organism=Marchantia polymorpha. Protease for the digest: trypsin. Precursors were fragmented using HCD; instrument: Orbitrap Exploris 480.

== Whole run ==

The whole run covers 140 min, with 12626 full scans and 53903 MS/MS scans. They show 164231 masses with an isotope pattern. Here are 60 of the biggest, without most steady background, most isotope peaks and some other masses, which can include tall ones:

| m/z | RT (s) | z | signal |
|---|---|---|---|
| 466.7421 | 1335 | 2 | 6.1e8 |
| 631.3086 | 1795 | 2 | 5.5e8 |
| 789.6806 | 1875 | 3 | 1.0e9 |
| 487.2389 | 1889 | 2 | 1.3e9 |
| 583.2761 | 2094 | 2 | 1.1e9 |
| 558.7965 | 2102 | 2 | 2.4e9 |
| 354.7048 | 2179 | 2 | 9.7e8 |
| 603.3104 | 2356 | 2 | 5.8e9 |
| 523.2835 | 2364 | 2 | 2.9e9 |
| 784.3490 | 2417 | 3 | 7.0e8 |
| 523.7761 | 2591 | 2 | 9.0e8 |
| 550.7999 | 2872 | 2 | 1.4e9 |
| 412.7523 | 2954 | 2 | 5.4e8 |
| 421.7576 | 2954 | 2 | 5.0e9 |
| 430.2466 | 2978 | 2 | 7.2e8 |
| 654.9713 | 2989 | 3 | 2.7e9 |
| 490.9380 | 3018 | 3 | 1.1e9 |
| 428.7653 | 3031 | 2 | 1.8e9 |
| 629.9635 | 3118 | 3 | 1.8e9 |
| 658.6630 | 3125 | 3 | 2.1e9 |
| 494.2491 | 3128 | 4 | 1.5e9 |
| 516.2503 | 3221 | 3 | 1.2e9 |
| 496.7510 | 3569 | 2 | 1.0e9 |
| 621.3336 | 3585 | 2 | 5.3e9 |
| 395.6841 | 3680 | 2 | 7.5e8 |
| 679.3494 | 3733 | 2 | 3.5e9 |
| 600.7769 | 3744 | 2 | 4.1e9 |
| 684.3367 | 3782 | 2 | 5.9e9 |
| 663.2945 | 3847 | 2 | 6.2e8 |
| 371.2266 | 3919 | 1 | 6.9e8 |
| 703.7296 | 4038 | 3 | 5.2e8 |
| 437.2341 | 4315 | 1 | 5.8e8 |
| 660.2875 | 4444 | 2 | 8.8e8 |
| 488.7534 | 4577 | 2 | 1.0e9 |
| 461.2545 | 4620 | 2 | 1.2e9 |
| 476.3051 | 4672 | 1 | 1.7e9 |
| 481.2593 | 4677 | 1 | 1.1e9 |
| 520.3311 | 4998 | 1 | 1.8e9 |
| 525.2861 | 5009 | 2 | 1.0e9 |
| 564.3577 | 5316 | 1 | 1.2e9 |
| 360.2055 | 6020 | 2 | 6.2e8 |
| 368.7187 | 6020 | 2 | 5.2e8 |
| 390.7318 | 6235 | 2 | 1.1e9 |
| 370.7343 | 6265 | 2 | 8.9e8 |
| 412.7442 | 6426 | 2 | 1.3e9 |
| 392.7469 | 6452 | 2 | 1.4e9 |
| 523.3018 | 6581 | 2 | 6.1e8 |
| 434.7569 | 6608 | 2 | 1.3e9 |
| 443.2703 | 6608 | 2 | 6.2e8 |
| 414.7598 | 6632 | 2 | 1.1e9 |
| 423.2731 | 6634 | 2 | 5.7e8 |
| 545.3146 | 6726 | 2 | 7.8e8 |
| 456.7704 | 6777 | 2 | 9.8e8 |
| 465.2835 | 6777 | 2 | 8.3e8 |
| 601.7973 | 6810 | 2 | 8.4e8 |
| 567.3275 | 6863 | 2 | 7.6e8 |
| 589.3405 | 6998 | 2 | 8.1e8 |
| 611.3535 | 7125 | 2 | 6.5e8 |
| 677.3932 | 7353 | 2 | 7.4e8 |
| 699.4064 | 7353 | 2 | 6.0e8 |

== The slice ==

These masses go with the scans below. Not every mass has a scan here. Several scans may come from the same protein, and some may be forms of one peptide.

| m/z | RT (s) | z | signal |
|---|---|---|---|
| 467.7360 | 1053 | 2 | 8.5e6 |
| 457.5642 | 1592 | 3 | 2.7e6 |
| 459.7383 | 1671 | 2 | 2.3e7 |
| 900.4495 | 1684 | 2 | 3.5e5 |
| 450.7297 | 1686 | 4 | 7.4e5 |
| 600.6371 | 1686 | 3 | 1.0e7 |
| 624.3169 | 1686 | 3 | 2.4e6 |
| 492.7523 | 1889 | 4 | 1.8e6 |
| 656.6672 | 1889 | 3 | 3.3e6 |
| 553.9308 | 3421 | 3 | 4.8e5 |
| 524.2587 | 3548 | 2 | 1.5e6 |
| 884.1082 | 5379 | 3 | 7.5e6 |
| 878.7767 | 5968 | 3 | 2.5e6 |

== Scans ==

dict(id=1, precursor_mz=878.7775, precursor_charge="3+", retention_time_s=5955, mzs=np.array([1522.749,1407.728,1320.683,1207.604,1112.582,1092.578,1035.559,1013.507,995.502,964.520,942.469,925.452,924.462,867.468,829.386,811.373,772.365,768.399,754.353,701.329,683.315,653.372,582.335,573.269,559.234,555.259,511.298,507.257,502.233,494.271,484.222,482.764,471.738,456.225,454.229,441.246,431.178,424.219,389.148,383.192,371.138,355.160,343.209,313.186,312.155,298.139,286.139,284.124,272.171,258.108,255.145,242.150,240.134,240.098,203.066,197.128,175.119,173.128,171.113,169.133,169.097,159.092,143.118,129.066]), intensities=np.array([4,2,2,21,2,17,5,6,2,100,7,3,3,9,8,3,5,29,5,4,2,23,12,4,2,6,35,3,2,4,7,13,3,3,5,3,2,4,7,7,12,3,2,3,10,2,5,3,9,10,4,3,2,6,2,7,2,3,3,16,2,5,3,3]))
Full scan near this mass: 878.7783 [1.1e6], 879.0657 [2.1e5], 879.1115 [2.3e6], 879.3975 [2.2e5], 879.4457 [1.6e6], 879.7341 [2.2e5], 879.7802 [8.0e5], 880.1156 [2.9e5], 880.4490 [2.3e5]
Possible sequences:
- EQMLAQAGIAVDSIDGAPVDAAPAAPR	99%
Ion assignments:
  129.066 int(AG)
  143.118 int(GI-CO)
  169.097 int(AP)
  169.133 int(PV-CO)
  171.113 int(GI)
  175.119 y(1)
  197.128 int(PV)
  203.066 int(DS)
  240.098 b(2)-H2O
  240.134 int(AAP)
  242.150 int(AGI)
  255.145 y(2)-NH3
  258.108 b(2)
  272.171 y(2)
  286.139 int(AVD)
  312.155 int(PVD)
  313.186 int(LAQ)
  343.209 y(3)
  355.160 int(DAAP)
  371.138 b(3)-H2O
  383.192 int(APVD)
  389.148 b(3)
  431.178 int(DSID)
  454.229 int(PVDAA)
  482.764 y(10)++
  484.222 b(4)-H2O
  494.271 y(5)-NH3
  502.233 b(4)
  511.298 y(5)
  555.259 b(5)-H2O
  573.269 b(5)
  582.335 y(6)
  653.372 y(7)
  683.315 b(6)-H2O
  701.329 b(6)
  754.353 b(7)-H2O
  768.399 y(8)
  772.365 b(7)
  811.373 b(8)-H2O
  829.386 b(8)
  867.468 y(9)
  924.462 b(9)-H2O
  925.452 b(9)-NH3
  942.469 b(9)
  964.520 y(10)
  995.502 b(10)-H2O
  1013.507 b(10)
  1035.559 y(11)
  1092.578 y(12)
  1112.582 b(11)
  1207.604 y(13)
  1320.683 y(14)
  1407.728 y(15)
  1522.749 y(16)

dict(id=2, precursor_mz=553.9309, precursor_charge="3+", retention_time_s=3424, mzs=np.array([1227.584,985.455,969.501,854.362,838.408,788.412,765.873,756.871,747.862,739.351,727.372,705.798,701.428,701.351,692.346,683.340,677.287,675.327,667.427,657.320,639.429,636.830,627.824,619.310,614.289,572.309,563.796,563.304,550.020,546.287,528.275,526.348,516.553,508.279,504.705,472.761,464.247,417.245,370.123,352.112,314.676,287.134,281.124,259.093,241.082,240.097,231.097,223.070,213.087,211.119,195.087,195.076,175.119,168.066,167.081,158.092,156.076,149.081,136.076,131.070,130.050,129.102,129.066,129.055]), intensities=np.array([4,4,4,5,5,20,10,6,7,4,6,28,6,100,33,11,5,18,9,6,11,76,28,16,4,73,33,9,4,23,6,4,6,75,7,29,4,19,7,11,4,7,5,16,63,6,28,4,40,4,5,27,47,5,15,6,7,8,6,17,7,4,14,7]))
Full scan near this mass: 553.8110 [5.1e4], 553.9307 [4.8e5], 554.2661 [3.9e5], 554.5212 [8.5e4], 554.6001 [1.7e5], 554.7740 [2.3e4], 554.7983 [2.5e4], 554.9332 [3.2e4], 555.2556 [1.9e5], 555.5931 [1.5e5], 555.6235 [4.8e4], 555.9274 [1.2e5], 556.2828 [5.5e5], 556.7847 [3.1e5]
Possible sequences:
- EEEEQARLEELER	99%
Ion assignments:
  158.092 y(1)-NH3
  175.119 y(1)
  231.097 a(2)
  241.082 b(2)-H2O
  259.093 b(2)
  287.134 y(2)-NH3
  370.123 b(3)-H2O
  417.245 y(3)
  464.247 y(7)-NH3++
  472.761 y(7)++
  508.279 y(8)++
  528.275 y(4)-H2O
  546.287 y(4)
  563.304 y(9)-H2O++
  563.796 y(9)-NH3++
  572.309 y(9)++
  627.824 y(10)-H2O++
  636.830 y(10)++
  657.320 y(5)-H2O
  675.327 y(5)
  692.346 y(11)-H2O++
  701.351 y(11)++
  756.871 y(12)-H2O++
  765.873 y(12)++
  788.412 y(6)
  854.362 b(7)-H2O
  985.455 b(8)

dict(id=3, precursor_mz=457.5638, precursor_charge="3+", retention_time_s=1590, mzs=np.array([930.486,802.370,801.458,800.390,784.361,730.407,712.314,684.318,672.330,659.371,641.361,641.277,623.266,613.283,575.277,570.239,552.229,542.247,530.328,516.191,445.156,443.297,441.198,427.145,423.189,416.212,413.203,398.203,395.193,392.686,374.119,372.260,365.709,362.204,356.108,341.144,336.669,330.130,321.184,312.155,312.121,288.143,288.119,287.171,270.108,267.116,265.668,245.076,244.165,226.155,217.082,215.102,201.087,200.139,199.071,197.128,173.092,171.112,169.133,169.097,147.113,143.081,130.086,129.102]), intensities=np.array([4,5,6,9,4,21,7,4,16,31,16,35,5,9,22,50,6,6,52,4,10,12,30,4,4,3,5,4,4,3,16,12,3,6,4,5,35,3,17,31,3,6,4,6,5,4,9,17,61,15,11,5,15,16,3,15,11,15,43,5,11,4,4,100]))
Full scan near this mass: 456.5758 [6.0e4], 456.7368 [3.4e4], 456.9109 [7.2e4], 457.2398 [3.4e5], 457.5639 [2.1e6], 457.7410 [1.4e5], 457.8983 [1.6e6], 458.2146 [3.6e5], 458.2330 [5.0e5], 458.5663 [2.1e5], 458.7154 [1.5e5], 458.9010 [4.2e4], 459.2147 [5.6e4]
Possible sequences:
- PVDEEAAESAKPK	99%
Ion assignments:
  129.102 y(1)-H2O
  130.086 y(1)-NH3
  143.081 int(AA)
  147.113 y(1)
  169.133 a(2)
  173.092 int(EA-CO)
  197.128 b(2)
  199.071 int(ES-H2O)
  200.139 int(AK)
  201.087 int(EA)
  215.102 int(VD)
  217.082 int(ES)
  226.155 y(2)-H2O
  244.165 y(2)
  245.076 int(DE)
  265.668 y(5)++
  270.108 int(AES-H2O)
  287.171 int(SAK)
  288.119 int(AES)
  312.155 b(3)
  321.184 y(6)-H2O++
  330.130 int(EEA)
  356.108 int(DEE-H2O)
  365.709 y(7)++
  372.260 y(3)
  374.119 int(DEE)
  413.203 a(4)
  416.212 int(ESAK)
  423.189 b(4)-H2O
  441.198 b(4)
  443.297 y(4)
  445.156 int(DEEA)
  530.328 y(5)
  542.247 a(5)
  552.229 b(5)-H2O
  570.239 b(5)
  613.283 a(6)
  623.266 b(6)-H2O
  641.277 b(6)
  641.361 y(6)-H2O
  659.371 y(6)
  684.318 a(7)
  712.314 b(7)
  730.407 y(7)
  930.486 y(9)

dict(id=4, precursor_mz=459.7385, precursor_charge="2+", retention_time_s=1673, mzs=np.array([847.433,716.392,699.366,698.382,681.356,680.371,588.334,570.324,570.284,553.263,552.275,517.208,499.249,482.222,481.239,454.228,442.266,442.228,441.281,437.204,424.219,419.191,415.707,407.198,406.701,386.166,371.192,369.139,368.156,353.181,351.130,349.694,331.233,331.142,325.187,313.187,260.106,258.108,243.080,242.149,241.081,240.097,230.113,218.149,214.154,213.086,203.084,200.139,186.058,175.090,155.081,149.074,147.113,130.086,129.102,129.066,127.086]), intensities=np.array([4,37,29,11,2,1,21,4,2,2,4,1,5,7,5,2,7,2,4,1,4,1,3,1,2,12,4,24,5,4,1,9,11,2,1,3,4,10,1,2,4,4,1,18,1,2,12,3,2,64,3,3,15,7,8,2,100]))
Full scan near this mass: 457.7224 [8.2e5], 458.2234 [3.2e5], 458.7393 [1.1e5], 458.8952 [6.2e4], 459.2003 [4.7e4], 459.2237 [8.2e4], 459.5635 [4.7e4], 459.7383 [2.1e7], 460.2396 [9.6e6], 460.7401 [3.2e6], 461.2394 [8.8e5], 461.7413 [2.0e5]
Possible sequences:
- AMQEQLAK	99%
Ion assignments:
  129.102 y(1)-H2O
  130.086 y(1)-NH3
  147.113 y(1)
  175.090 a(2)
  200.139 y(2)-H2O
  203.084 b(2)
  214.154 int(QL-CO)
  218.149 y(2)
  230.113 int(QE-CO)
  240.097 int(QE-H2O)
  242.149 int(QL)
  258.108 int(QE)
  260.106 int(MQ)
  313.187 int(QLA)
  331.142 b(3)
  331.233 y(3)
  349.694 y(6)-H2O++
  353.181 int(EQL-H2O)
  368.156 int(QEQ-H2O)
  371.192 int(EQL)
  386.166 int(QEQ)
  415.707 y(7)-NH3++
  424.219 y(7)++
  441.281 y(4)-H2O
  442.228 int(EQLA)
  442.266 y(4)-NH3
  499.249 int(QEQL)
  517.208 int(MQEQ)
  570.324 y(5)-H2O
  588.334 y(5)
  698.382 y(6)-H2O
  699.366 y(6)-NH3
  716.392 y(6)
  847.433 y(7)

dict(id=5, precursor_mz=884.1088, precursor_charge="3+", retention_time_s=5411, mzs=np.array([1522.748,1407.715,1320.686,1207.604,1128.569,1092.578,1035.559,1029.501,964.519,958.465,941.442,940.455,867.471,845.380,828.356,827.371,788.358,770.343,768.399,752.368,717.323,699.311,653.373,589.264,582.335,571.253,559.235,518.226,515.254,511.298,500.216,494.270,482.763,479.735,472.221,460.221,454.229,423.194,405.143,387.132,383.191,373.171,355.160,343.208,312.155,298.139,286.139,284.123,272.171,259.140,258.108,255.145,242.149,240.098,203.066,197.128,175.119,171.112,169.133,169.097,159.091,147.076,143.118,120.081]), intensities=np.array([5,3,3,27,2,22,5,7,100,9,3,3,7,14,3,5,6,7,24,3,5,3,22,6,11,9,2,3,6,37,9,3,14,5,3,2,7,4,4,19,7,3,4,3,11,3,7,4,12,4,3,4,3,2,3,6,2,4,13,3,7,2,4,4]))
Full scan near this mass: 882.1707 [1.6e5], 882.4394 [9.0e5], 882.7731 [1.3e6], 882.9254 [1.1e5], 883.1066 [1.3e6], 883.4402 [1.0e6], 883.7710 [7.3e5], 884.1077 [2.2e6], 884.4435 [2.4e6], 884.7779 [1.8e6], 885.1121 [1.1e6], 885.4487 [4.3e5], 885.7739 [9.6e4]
Relative to scan 1, the neutral mass is about 15.99 Da heavier. Shared peaks include scan 1's y(10), y(10)++, y(11), y(12), y(13), y(14), y(15) and y(16). Moved by the same mass: that scan's b(3) to 405.143, b(4) to 518.226, b(5) to 589.264, b(6) to 717.323, b(7) to 788.358.
Possible sequences:
- EQM(+15.99)LAQAGIAVDSIDGAPVDAAPAAPR	99%
Ion assignments:
  143.118 int(GI-CO)
  169.097 int(AP)
  169.133 int(PV-CO)
  171.112 int(GI)
  175.119 y(1)
  197.128 int(PV)
  203.066 int(DS)
  240.098 b(2)-H2O
  242.149 int(AGI)
  255.145 y(2)-NH3
  258.108 b(2)
  272.171 y(2)
  286.139 int(AVD)
  312.155 int(PVD)
  343.208 y(3)
  355.160 int(DAAP)
  373.171 int(AVDS)
  383.191 int(APVD)
  387.132 b(3)-H2O
  405.143 b(3)
  454.229 b(4)-CH4SO
  460.221 int(QM(+15.99)LA)
  482.763 y(10)++
  494.270 y(5)-NH3
  500.216 b(4)-H2O
  511.298 y(5)
  518.226 b(4)
  571.253 b(5)-H2O
  582.335 y(6)
  589.264 b(5)
  653.373 y(7)
  699.311 b(6)-H2O
  717.323 b(6)
  768.399 y(8)
  770.343 b(7)-H2O
  788.358 b(7)
  827.371 b(8)-H2O
  828.356 b(8)-NH3
  845.380 b(8)
  867.471 y(9)
  940.455 b(9)-H2O
  941.442 b(9)-NH3
  958.465 b(9)
  964.519 y(10)
  1029.501 b(10)
  1035.559 y(11)
  1092.578 y(12)
  1128.569 b(11)
  1207.604 y(13)
  1320.686 y(14)
  1407.715 y(15)
  1522.748 y(16)

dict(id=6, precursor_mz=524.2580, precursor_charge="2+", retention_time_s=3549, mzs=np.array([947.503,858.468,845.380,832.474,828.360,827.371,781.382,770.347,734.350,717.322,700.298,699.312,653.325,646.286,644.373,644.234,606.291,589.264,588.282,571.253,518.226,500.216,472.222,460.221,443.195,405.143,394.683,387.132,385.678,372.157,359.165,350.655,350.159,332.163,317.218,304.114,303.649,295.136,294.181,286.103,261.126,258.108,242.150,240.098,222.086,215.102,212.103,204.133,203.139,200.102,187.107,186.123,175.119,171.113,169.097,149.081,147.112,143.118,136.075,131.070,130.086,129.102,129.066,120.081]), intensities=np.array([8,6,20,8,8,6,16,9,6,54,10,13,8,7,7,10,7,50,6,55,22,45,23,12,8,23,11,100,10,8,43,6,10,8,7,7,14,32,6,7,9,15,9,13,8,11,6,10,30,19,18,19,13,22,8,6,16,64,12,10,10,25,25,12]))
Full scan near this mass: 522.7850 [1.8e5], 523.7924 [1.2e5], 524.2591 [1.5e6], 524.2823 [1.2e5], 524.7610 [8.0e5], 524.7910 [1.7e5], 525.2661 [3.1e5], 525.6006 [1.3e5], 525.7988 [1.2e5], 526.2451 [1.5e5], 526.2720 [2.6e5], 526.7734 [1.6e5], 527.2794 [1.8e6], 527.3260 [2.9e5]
Relative to scan 5, the neutral mass is about 1602.80 Da lighter. Shared peaks include that scan's b(2), b(3), b(4), b(5), b(6) and b(8).
Possible sequences:
- EQM(+15.99)LAQAGIA	99%
Ion assignments:
  129.066 int(AG)
  143.118 int(GI-CO)
  171.113 int(GI)
  200.102 int(AQ)
  203.139 y(2)
  240.098 b(2)-H2O
  242.150 y(3)-H2O
  258.108 b(2)
  261.126 int(M(+15.99)L)
  332.163 int(M(+15.99)LA)
  387.132 b(3)-H2O
  405.143 b(3)
  460.221 int(QM(+15.99)LA)
  500.216 b(4)-H2O
  518.226 b(4)
  571.253 b(5)-H2O
  589.264 b(5)
  653.325 b(6)-CH4SO
  699.312 b(6)-H2O
  700.298 b(6)-NH3
  717.322 b(6)
  770.347 b(7)-H2O
  781.382 b(8)-CH4SO
  827.371 b(8)-H2O
  828.360 b(8)-NH3
  845.380 b(8)

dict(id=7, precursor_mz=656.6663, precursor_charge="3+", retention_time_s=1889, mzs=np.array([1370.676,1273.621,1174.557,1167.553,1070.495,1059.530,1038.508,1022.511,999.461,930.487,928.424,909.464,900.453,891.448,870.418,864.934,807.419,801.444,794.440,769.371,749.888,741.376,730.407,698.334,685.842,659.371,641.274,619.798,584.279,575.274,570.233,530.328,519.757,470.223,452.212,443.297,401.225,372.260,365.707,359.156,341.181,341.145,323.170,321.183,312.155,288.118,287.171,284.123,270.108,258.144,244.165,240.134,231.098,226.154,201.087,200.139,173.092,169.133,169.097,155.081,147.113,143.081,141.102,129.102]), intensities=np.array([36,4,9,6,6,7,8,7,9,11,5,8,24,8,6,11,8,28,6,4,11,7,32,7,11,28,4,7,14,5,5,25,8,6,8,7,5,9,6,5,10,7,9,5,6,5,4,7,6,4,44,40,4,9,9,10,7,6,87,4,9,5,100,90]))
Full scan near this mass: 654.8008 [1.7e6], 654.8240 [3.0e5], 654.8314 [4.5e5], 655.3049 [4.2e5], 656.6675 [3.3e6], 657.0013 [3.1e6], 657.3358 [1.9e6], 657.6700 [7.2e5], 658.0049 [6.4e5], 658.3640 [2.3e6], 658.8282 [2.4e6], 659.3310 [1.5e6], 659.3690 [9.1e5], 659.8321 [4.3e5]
Against scan 3, this peptide measures about 597.31 Da heavier. Shared peaks include that scan's y(2), y(3), y(4), y(5), y(6), y(7), y(7)++ and y(9). Shifted by that mass: scan 3's b(2) to 794.440 (b(8) here), b(3) to 909.464 (b(9) here), b(4) to 1038.508 (b(10) here), b(5) to 1167.553 (b(11) here).
Possible sequences:
- (+26.02)-AAATEKPVDEEAAESAKPK	85%
- other	15%
Ion assignments:
  129.102 y(1)-H2O
  141.102 a(2)
  143.081 int(AA)
  147.113 y(1)
  155.081 int(AT-H2O)
  169.097 b(2)
  173.092 int(AT)
  200.139 int(AK)
  201.087 int(EA)
  226.154 y(2)-H2O
  231.098 int(TE)
  240.134 b(3)
  244.165 y(2)
  258.144 int(EK)
  270.108 int(AES-H2O)
  287.171 int(SAK)
  288.118 int(AES)
  312.155 int(PVD)
  321.183 y(6)-H2O++
  323.170 b(4)-H2O
  341.181 b(4)
  359.156 int(AAES)
  365.707 y(7)++
  372.260 y(3)
  401.225 y(8)++
  443.297 y(4)
  452.212 b(5)-H2O
  470.223 b(5)
  519.757 b(10)++
  530.328 y(5)
  575.274 b(11)-H2O++
  584.279 b(11)++
  619.798 b(12)++
  641.274 int(PVDEEA)
  659.371 y(6)
  685.842 y(13)++
  730.407 y(7)
  741.376 y(14)-NH3++
  749.888 y(14)++
  794.440 b(8)
  801.444 y(8)
  864.934 y(16)++
  891.448 b(9)-H2O
  900.453 y(17)++
  909.464 b(9)
  930.487 y(9)
  1038.508 b(10)
  1059.530 y(10)
  1167.553 b(11)
  1174.557 y(11)
  1273.621 y(12)
  1370.676 y(13)

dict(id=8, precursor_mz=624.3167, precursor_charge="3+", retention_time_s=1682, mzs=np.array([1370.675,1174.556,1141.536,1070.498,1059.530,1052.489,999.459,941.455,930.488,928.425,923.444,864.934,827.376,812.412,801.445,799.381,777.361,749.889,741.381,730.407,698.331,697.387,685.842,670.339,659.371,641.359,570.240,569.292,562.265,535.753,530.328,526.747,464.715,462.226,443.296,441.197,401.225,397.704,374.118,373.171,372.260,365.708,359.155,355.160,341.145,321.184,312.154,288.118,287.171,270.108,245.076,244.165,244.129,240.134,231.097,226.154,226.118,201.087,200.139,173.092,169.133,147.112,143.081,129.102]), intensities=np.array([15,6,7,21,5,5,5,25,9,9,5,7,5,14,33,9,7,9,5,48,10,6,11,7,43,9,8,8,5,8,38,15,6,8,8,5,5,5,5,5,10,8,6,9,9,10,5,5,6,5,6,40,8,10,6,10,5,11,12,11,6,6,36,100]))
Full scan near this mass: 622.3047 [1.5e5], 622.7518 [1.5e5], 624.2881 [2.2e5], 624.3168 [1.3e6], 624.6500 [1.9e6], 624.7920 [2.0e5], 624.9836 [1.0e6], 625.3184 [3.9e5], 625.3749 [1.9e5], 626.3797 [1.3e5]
Relative to scan 3, this peptide measures about 500.26 Da heavier. Shared peaks include that scan's y(2), y(3), y(4), y(5), y(6), y(7), y(7)++ and y(9). Shifted by that mass: that scan's b(2) to 697.387 (b(7) here), b(3) to 812.412 (b(8) here), b(4) to 941.455 (b(9) here), b(5) to 1070.498 (b(10) here), b(6) to 1141.536 (b(11) here).
Possible sequences:
- AATEKPVDEEAAESAKPK	99%
Ion assignments:
  129.102 y(1)-H2O
  143.081 b(2)
  147.112 y(1)
  173.092 int(AT)
  200.139 int(AK)
  201.087 int(EA)
  226.118 b(3)-H2O
  226.154 y(2)-H2O
  231.097 int(TE)
  244.129 b(3)
  244.165 y(2)
  245.076 int(DE)
  270.108 int(AES-H2O)
  287.171 int(SAK)
  288.118 int(AES)
  312.154 int(PVD)
  321.184 y(6)-H2O++
  355.160 b(4)-H2O
  359.155 int(AAES)
  365.708 y(7)++
  372.260 y(3)
  373.171 b(4)
  374.118 int(DEE)
  397.704 b(8)-H2O++
  401.225 y(8)++
  441.197 int(PVDE)
  443.296 y(4)
  462.226 b(9)-H2O++
  526.747 b(10)-H2O++
  530.328 y(5)
  535.753 b(10)++
  562.265 b(11)-H2O++
  570.240 int(PVDEE)
  641.359 y(6)-H2O
  659.371 y(6)
  685.842 y(13)++
  697.387 b(7)
  730.407 y(7)
  741.381 y(14)-NH3++
  749.889 y(14)++
  801.445 y(8)
  812.412 b(8)
  864.934 y(16)++
  923.444 b(9)-H2O
  930.488 y(9)
  941.455 b(9)
  1052.489 b(10)-H2O
  1059.530 y(10)
  1070.498 b(10)
  1141.536 b(11)
  1174.556 y(11)
  1370.675 y(13)

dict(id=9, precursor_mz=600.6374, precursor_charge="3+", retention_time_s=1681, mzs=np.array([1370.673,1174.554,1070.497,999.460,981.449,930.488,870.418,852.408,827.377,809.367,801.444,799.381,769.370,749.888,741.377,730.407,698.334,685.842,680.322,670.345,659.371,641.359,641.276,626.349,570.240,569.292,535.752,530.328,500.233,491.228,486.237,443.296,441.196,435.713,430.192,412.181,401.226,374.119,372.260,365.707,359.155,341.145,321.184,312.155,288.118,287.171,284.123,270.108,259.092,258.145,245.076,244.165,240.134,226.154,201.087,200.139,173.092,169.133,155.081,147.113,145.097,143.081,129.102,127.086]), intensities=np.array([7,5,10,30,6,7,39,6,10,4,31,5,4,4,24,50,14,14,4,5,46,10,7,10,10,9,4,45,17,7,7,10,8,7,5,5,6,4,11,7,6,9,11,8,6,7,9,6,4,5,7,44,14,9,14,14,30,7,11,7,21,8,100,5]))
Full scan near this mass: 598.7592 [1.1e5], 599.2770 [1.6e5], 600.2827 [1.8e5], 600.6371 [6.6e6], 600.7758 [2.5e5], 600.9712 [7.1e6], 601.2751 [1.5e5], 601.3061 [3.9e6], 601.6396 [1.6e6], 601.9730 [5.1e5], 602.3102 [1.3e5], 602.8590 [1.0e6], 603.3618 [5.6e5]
Against scan 8, the neutral mass is about 71.04 Da lighter. The two peak together, so the shorter may have broken off the longer in the ion source. Recurring here: that scan's y(7)++, y(8), y(8)++, y(9), y(11), y(13), y(13)++ and y(14)++. Shifted by that mass: that scan's b(3) to 173.092 (b(2) here), b(7) to 626.349 (b(6) here), b(8) to 741.377 (b(7) here), b(9) to 870.418 (b(8) here), b(10) to 999.460 (b(9) here).
Possible sequences:
- ATEKPVDEEAAESAKPK	99%
Ion assignments:
  129.102 y(1)-H2O
  143.081 int(AA)
  145.097 a(2)
  147.113 y(1)
  155.081 b(2)-H2O
  173.092 b(2)
  200.139 int(AK)
  201.087 int(EA)
  226.154 y(2)-H2O
  240.134 int(EK-H2O)
  244.165 y(2)
  245.076 int(DE)
  258.145 int(EK)
  259.092 int(EE)
  270.108 int(AES-H2O)
  284.123 b(3)-H2O
  287.171 int(SAK)
  288.118 int(AES)
  312.155 int(PVD)
  321.184 y(6)-H2O++
  359.155 int(AAES)
  365.707 y(7)++
  372.260 y(3)
  374.119 int(DEE)
  401.226 y(8)++
  435.713 b(8)++
  441.196 int(PVDE)
  443.296 y(4)
  491.228 b(9)-H2O++
  500.233 b(9)++
  530.328 y(5)
  535.752 b(10)++
  570.240 int(PVDEE)
  626.349 b(6)
  641.276 int(PVDEEA)
  641.359 y(6)-H2O
  659.371 y(6)
  685.842 y(13)++
  730.407 y(7)
  741.377 b(7)
  749.888 y(14)++
  801.444 y(8)
  852.408 b(8)-H2O
  870.418 b(8)
  930.488 y(9)
  981.449 b(9)-H2O
  999.460 b(9)
  1070.497 b(10)
  1174.554 y(11)
  1370.673 y(13)

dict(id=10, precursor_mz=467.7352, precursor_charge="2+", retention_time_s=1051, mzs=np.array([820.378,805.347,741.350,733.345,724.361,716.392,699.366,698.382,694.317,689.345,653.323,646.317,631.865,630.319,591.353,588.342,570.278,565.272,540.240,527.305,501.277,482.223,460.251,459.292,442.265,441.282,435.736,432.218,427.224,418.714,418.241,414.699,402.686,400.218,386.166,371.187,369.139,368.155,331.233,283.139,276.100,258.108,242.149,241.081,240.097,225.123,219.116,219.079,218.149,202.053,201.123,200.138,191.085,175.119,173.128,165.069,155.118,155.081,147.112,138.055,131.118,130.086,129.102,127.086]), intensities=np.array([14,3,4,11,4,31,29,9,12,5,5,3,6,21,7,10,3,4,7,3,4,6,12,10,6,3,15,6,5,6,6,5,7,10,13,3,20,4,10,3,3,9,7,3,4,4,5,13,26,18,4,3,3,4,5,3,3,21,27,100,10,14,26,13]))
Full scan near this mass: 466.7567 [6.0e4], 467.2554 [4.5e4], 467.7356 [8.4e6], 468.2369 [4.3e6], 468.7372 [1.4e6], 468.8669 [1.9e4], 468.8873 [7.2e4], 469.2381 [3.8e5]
Against scan 4, the neutral mass is about 15.99 Da heavier. Recurring here: that scan's y(1), y(2), y(3) and y(6). Shifted by that mass, divided by the ion's charge: that scan's b(2) to 219.079, y(7)++ to 432.218.
Possible sequences:
- AM(+15.99)QEQLAK	99%
Ion assignments:
  129.102 y(1)-H2O
  130.086 y(1)-NH3
  147.112 y(1)
  155.081 b(2)-CH4SO
  191.085 a(2)
  200.138 y(2)-H2O
  201.123 y(2)-NH3
  218.149 y(2)
  219.079 b(2)
  283.139 b(3)-CH4SO
  331.233 y(3)
  368.155 int(QEQ-H2O)
  386.166 int(QEQ)
  400.218 y(7)-CH4SO++
  432.218 y(7)++
  435.736 p-CH4SO++
  441.282 y(4)-H2O
  442.265 y(4)-NH3
  459.292 y(4)
  540.240 b(5)-CH4SO
  653.323 b(6)-CH4SO
  698.382 y(6)-H2O
  699.366 y(6)-NH3
  716.392 y(6)
  724.361 b(7)-CH4SO

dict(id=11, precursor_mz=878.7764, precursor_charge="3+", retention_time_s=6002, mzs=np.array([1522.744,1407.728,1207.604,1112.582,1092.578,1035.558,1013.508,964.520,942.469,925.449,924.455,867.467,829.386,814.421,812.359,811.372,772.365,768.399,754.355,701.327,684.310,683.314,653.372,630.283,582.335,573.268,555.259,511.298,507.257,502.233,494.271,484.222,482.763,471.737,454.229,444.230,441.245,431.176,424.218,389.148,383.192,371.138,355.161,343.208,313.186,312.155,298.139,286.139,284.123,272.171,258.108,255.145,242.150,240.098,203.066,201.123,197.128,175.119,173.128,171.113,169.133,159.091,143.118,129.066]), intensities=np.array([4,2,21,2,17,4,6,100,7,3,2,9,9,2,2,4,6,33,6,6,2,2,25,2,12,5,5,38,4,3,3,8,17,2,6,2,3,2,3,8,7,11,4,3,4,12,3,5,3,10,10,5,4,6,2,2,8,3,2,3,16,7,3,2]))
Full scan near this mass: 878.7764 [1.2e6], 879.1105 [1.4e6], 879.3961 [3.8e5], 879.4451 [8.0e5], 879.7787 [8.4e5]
The same precursor as scan 1. The peaks in common include that scan's y(9), y(10), y(10)++, y(11), y(12), y(13), y(15) and y(16).
Possible sequences:
- EQMLAQAGIAVDSIDGAPVDAAPAAPR	99%
Ion assignments:
  129.066 int(AG)
  143.118 int(GI-CO)
  169.133 int(PV-CO)
  171.113 int(GI)
  173.128 int(SI-CO)
  175.119 y(1)
  197.128 int(PV)
  201.123 int(SI)
  203.066 int(DS)
  240.098 b(2)-H2O
  242.150 int(AGI)
  255.145 y(2)-NH3
  258.108 b(2)
  272.171 y(2)
  286.139 int(AVD)
  312.155 int(PVD)
  313.186 int(LAQ)
  343.208 y(3)
  355.161 int(DAAP)
  371.138 b(3)-H2O
  383.192 int(APVD)
  389.148 b(3)
  431.176 int(DSID)
  444.230 int(QMLA)
  454.229 int(PVDAA)
  482.763 y(10)++
  484.222 b(4)-H2O
  494.271 y(5)-NH3
  502.233 b(4)
  511.298 y(5)
  555.259 b(5)-H2O
  573.268 b(5)
  582.335 y(6)
  653.372 y(7)
  683.314 b(6)-H2O
  701.327 b(6)
  754.355 b(7)-H2O
  768.399 y(8)
  772.365 b(7)
  811.372 b(8)-H2O
  812.359 b(8)-NH3
  829.386 b(8)
  867.467 y(9)
  924.455 b(9)-H2O
  925.449 b(9)-NH3
  942.469 b(9)
  964.520 y(10)
  1013.508 b(10)
  1035.558 y(11)
  1092.578 y(12)
  1112.582 b(11)
  1207.604 y(13)
  1407.728 y(15)
  1522.744 y(16)

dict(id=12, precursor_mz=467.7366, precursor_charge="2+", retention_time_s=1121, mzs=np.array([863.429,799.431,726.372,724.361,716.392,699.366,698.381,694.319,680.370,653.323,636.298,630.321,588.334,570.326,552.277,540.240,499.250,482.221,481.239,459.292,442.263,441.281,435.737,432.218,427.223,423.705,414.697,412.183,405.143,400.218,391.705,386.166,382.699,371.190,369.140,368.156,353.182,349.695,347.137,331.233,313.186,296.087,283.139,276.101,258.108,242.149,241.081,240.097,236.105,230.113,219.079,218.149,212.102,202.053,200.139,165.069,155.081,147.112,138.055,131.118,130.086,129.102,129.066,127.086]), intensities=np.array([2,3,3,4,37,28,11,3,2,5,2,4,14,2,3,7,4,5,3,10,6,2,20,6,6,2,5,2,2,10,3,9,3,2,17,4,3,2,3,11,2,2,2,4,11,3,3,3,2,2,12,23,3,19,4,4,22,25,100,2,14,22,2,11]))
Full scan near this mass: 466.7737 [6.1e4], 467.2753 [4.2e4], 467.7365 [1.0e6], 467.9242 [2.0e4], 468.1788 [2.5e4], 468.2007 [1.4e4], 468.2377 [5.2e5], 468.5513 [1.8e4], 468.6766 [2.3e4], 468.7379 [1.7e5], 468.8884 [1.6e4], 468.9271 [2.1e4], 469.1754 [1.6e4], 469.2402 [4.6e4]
Same precursor as scan 10. The peaks in common include that scan's b(2), y(1), y(2), y(3), y(4), y(6) and y(7)++.
Possible sequences:
- AM(+15.99)QEQLAK	99%
Ion assignments:
  129.102 y(1)-H2O
  130.086 y(1)-NH3
  147.112 y(1)
  155.081 b(2)-CH4SO
  200.139 y(2)-H2O
  218.149 y(2)
  219.079 b(2)
  283.139 b(3)-CH4SO
  313.186 int(QLA)
  331.233 y(3)
  347.137 b(3)
  349.695 y(6)-H2O++
  353.182 int(EQL-H2O)
  368.156 int(QEQ-H2O)
  371.190 int(EQL)
  386.166 int(QEQ)
  400.218 y(7)-CH4SO++
  405.143 int(M(+15.99)QE)
  412.183 b(4)-CH4SO
  423.705 y(7)-NH3++
  432.218 y(7)++
  435.737 p-CH4SO++
  441.281 y(4)-H2O
  442.263 y(4)-NH3
  459.292 y(4)
  499.250 int(QEQL)
  540.240 b(5)-CH4SO
  570.326 y(5)-H2O
  588.334 y(5)
  653.323 b(6)-CH4SO
  698.381 y(6)-H2O
  699.366 y(6)-NH3
  716.392 y(6)
  724.361 b(7)-CH4SO
  799.431 y(7)-CH4SO
  863.429 y(7)

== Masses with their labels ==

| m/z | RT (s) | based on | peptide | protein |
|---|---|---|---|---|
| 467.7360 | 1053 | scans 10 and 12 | AM(+15.99)QEQLAK | Eukaryotic translation initiation factor 5B (A0A176VVP8) |
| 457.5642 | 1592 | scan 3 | PVDEEAAESAKPK | Eukaryotic translation initiation factor 5B (A0A176VVP8) |
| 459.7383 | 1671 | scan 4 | AMQEQLAK | Eukaryotic translation initiation factor 5B (A0A176VVP8) |
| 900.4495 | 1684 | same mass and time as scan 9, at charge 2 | ATEKPVDEEAAESAKPK | Eukaryotic translation initiation factor 5B (A0A176VVP8) |
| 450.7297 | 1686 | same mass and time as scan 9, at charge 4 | ATEKPVDEEAAESAKPK | Eukaryotic translation initiation factor 5B (A0A176VVP8) |
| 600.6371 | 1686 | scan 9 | ATEKPVDEEAAESAKPK | Eukaryotic translation initiation factor 5B (A0A176VVP8) |
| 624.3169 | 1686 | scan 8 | AATEKPVDEEAAESAKPK | Eukaryotic translation initiation factor 5B (A0A176VVP8) |
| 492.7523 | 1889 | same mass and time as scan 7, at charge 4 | (+26.02)-AAATEKPVDEEAAESAKPK | Eukaryotic translation initiation factor 5B (A0A176VVP8) |
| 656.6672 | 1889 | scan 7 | (+26.02)-AAATEKPVDEEAAESAKPK | Eukaryotic translation initiation factor 5B (A0A176VVP8) |
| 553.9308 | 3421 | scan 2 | EEEEQARLEELER | Eukaryotic translation initiation factor 5B (A0A176VVP8) |
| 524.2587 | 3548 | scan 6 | EQM(+15.99)LAQAGIA | Eukaryotic translation initiation factor 5B (A0A176VVP8) |
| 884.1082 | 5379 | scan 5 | EQM(+15.99)LAQAGIAVDSIDGAPVDAAPAAPR | Eukaryotic translation initiation factor 5B (A0A176VVP8) |
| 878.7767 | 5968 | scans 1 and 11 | EQMLAQAGIAVDSIDGAPVDAAPAAPR | Eukaryotic translation initiation factor 5B (A0A176VVP8) |

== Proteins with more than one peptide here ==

- Scans 1, 2, 3, 4, 5, 6, 7, 8, 9, 10, 11 and 12: 8 peptides of Eukaryotic translation initiation factor 5B (AXG93_4242s1090, A0A176VVP8). These scans cover residues 585-603, 621-628, 647-659 and 702-728 of its 1601 residues.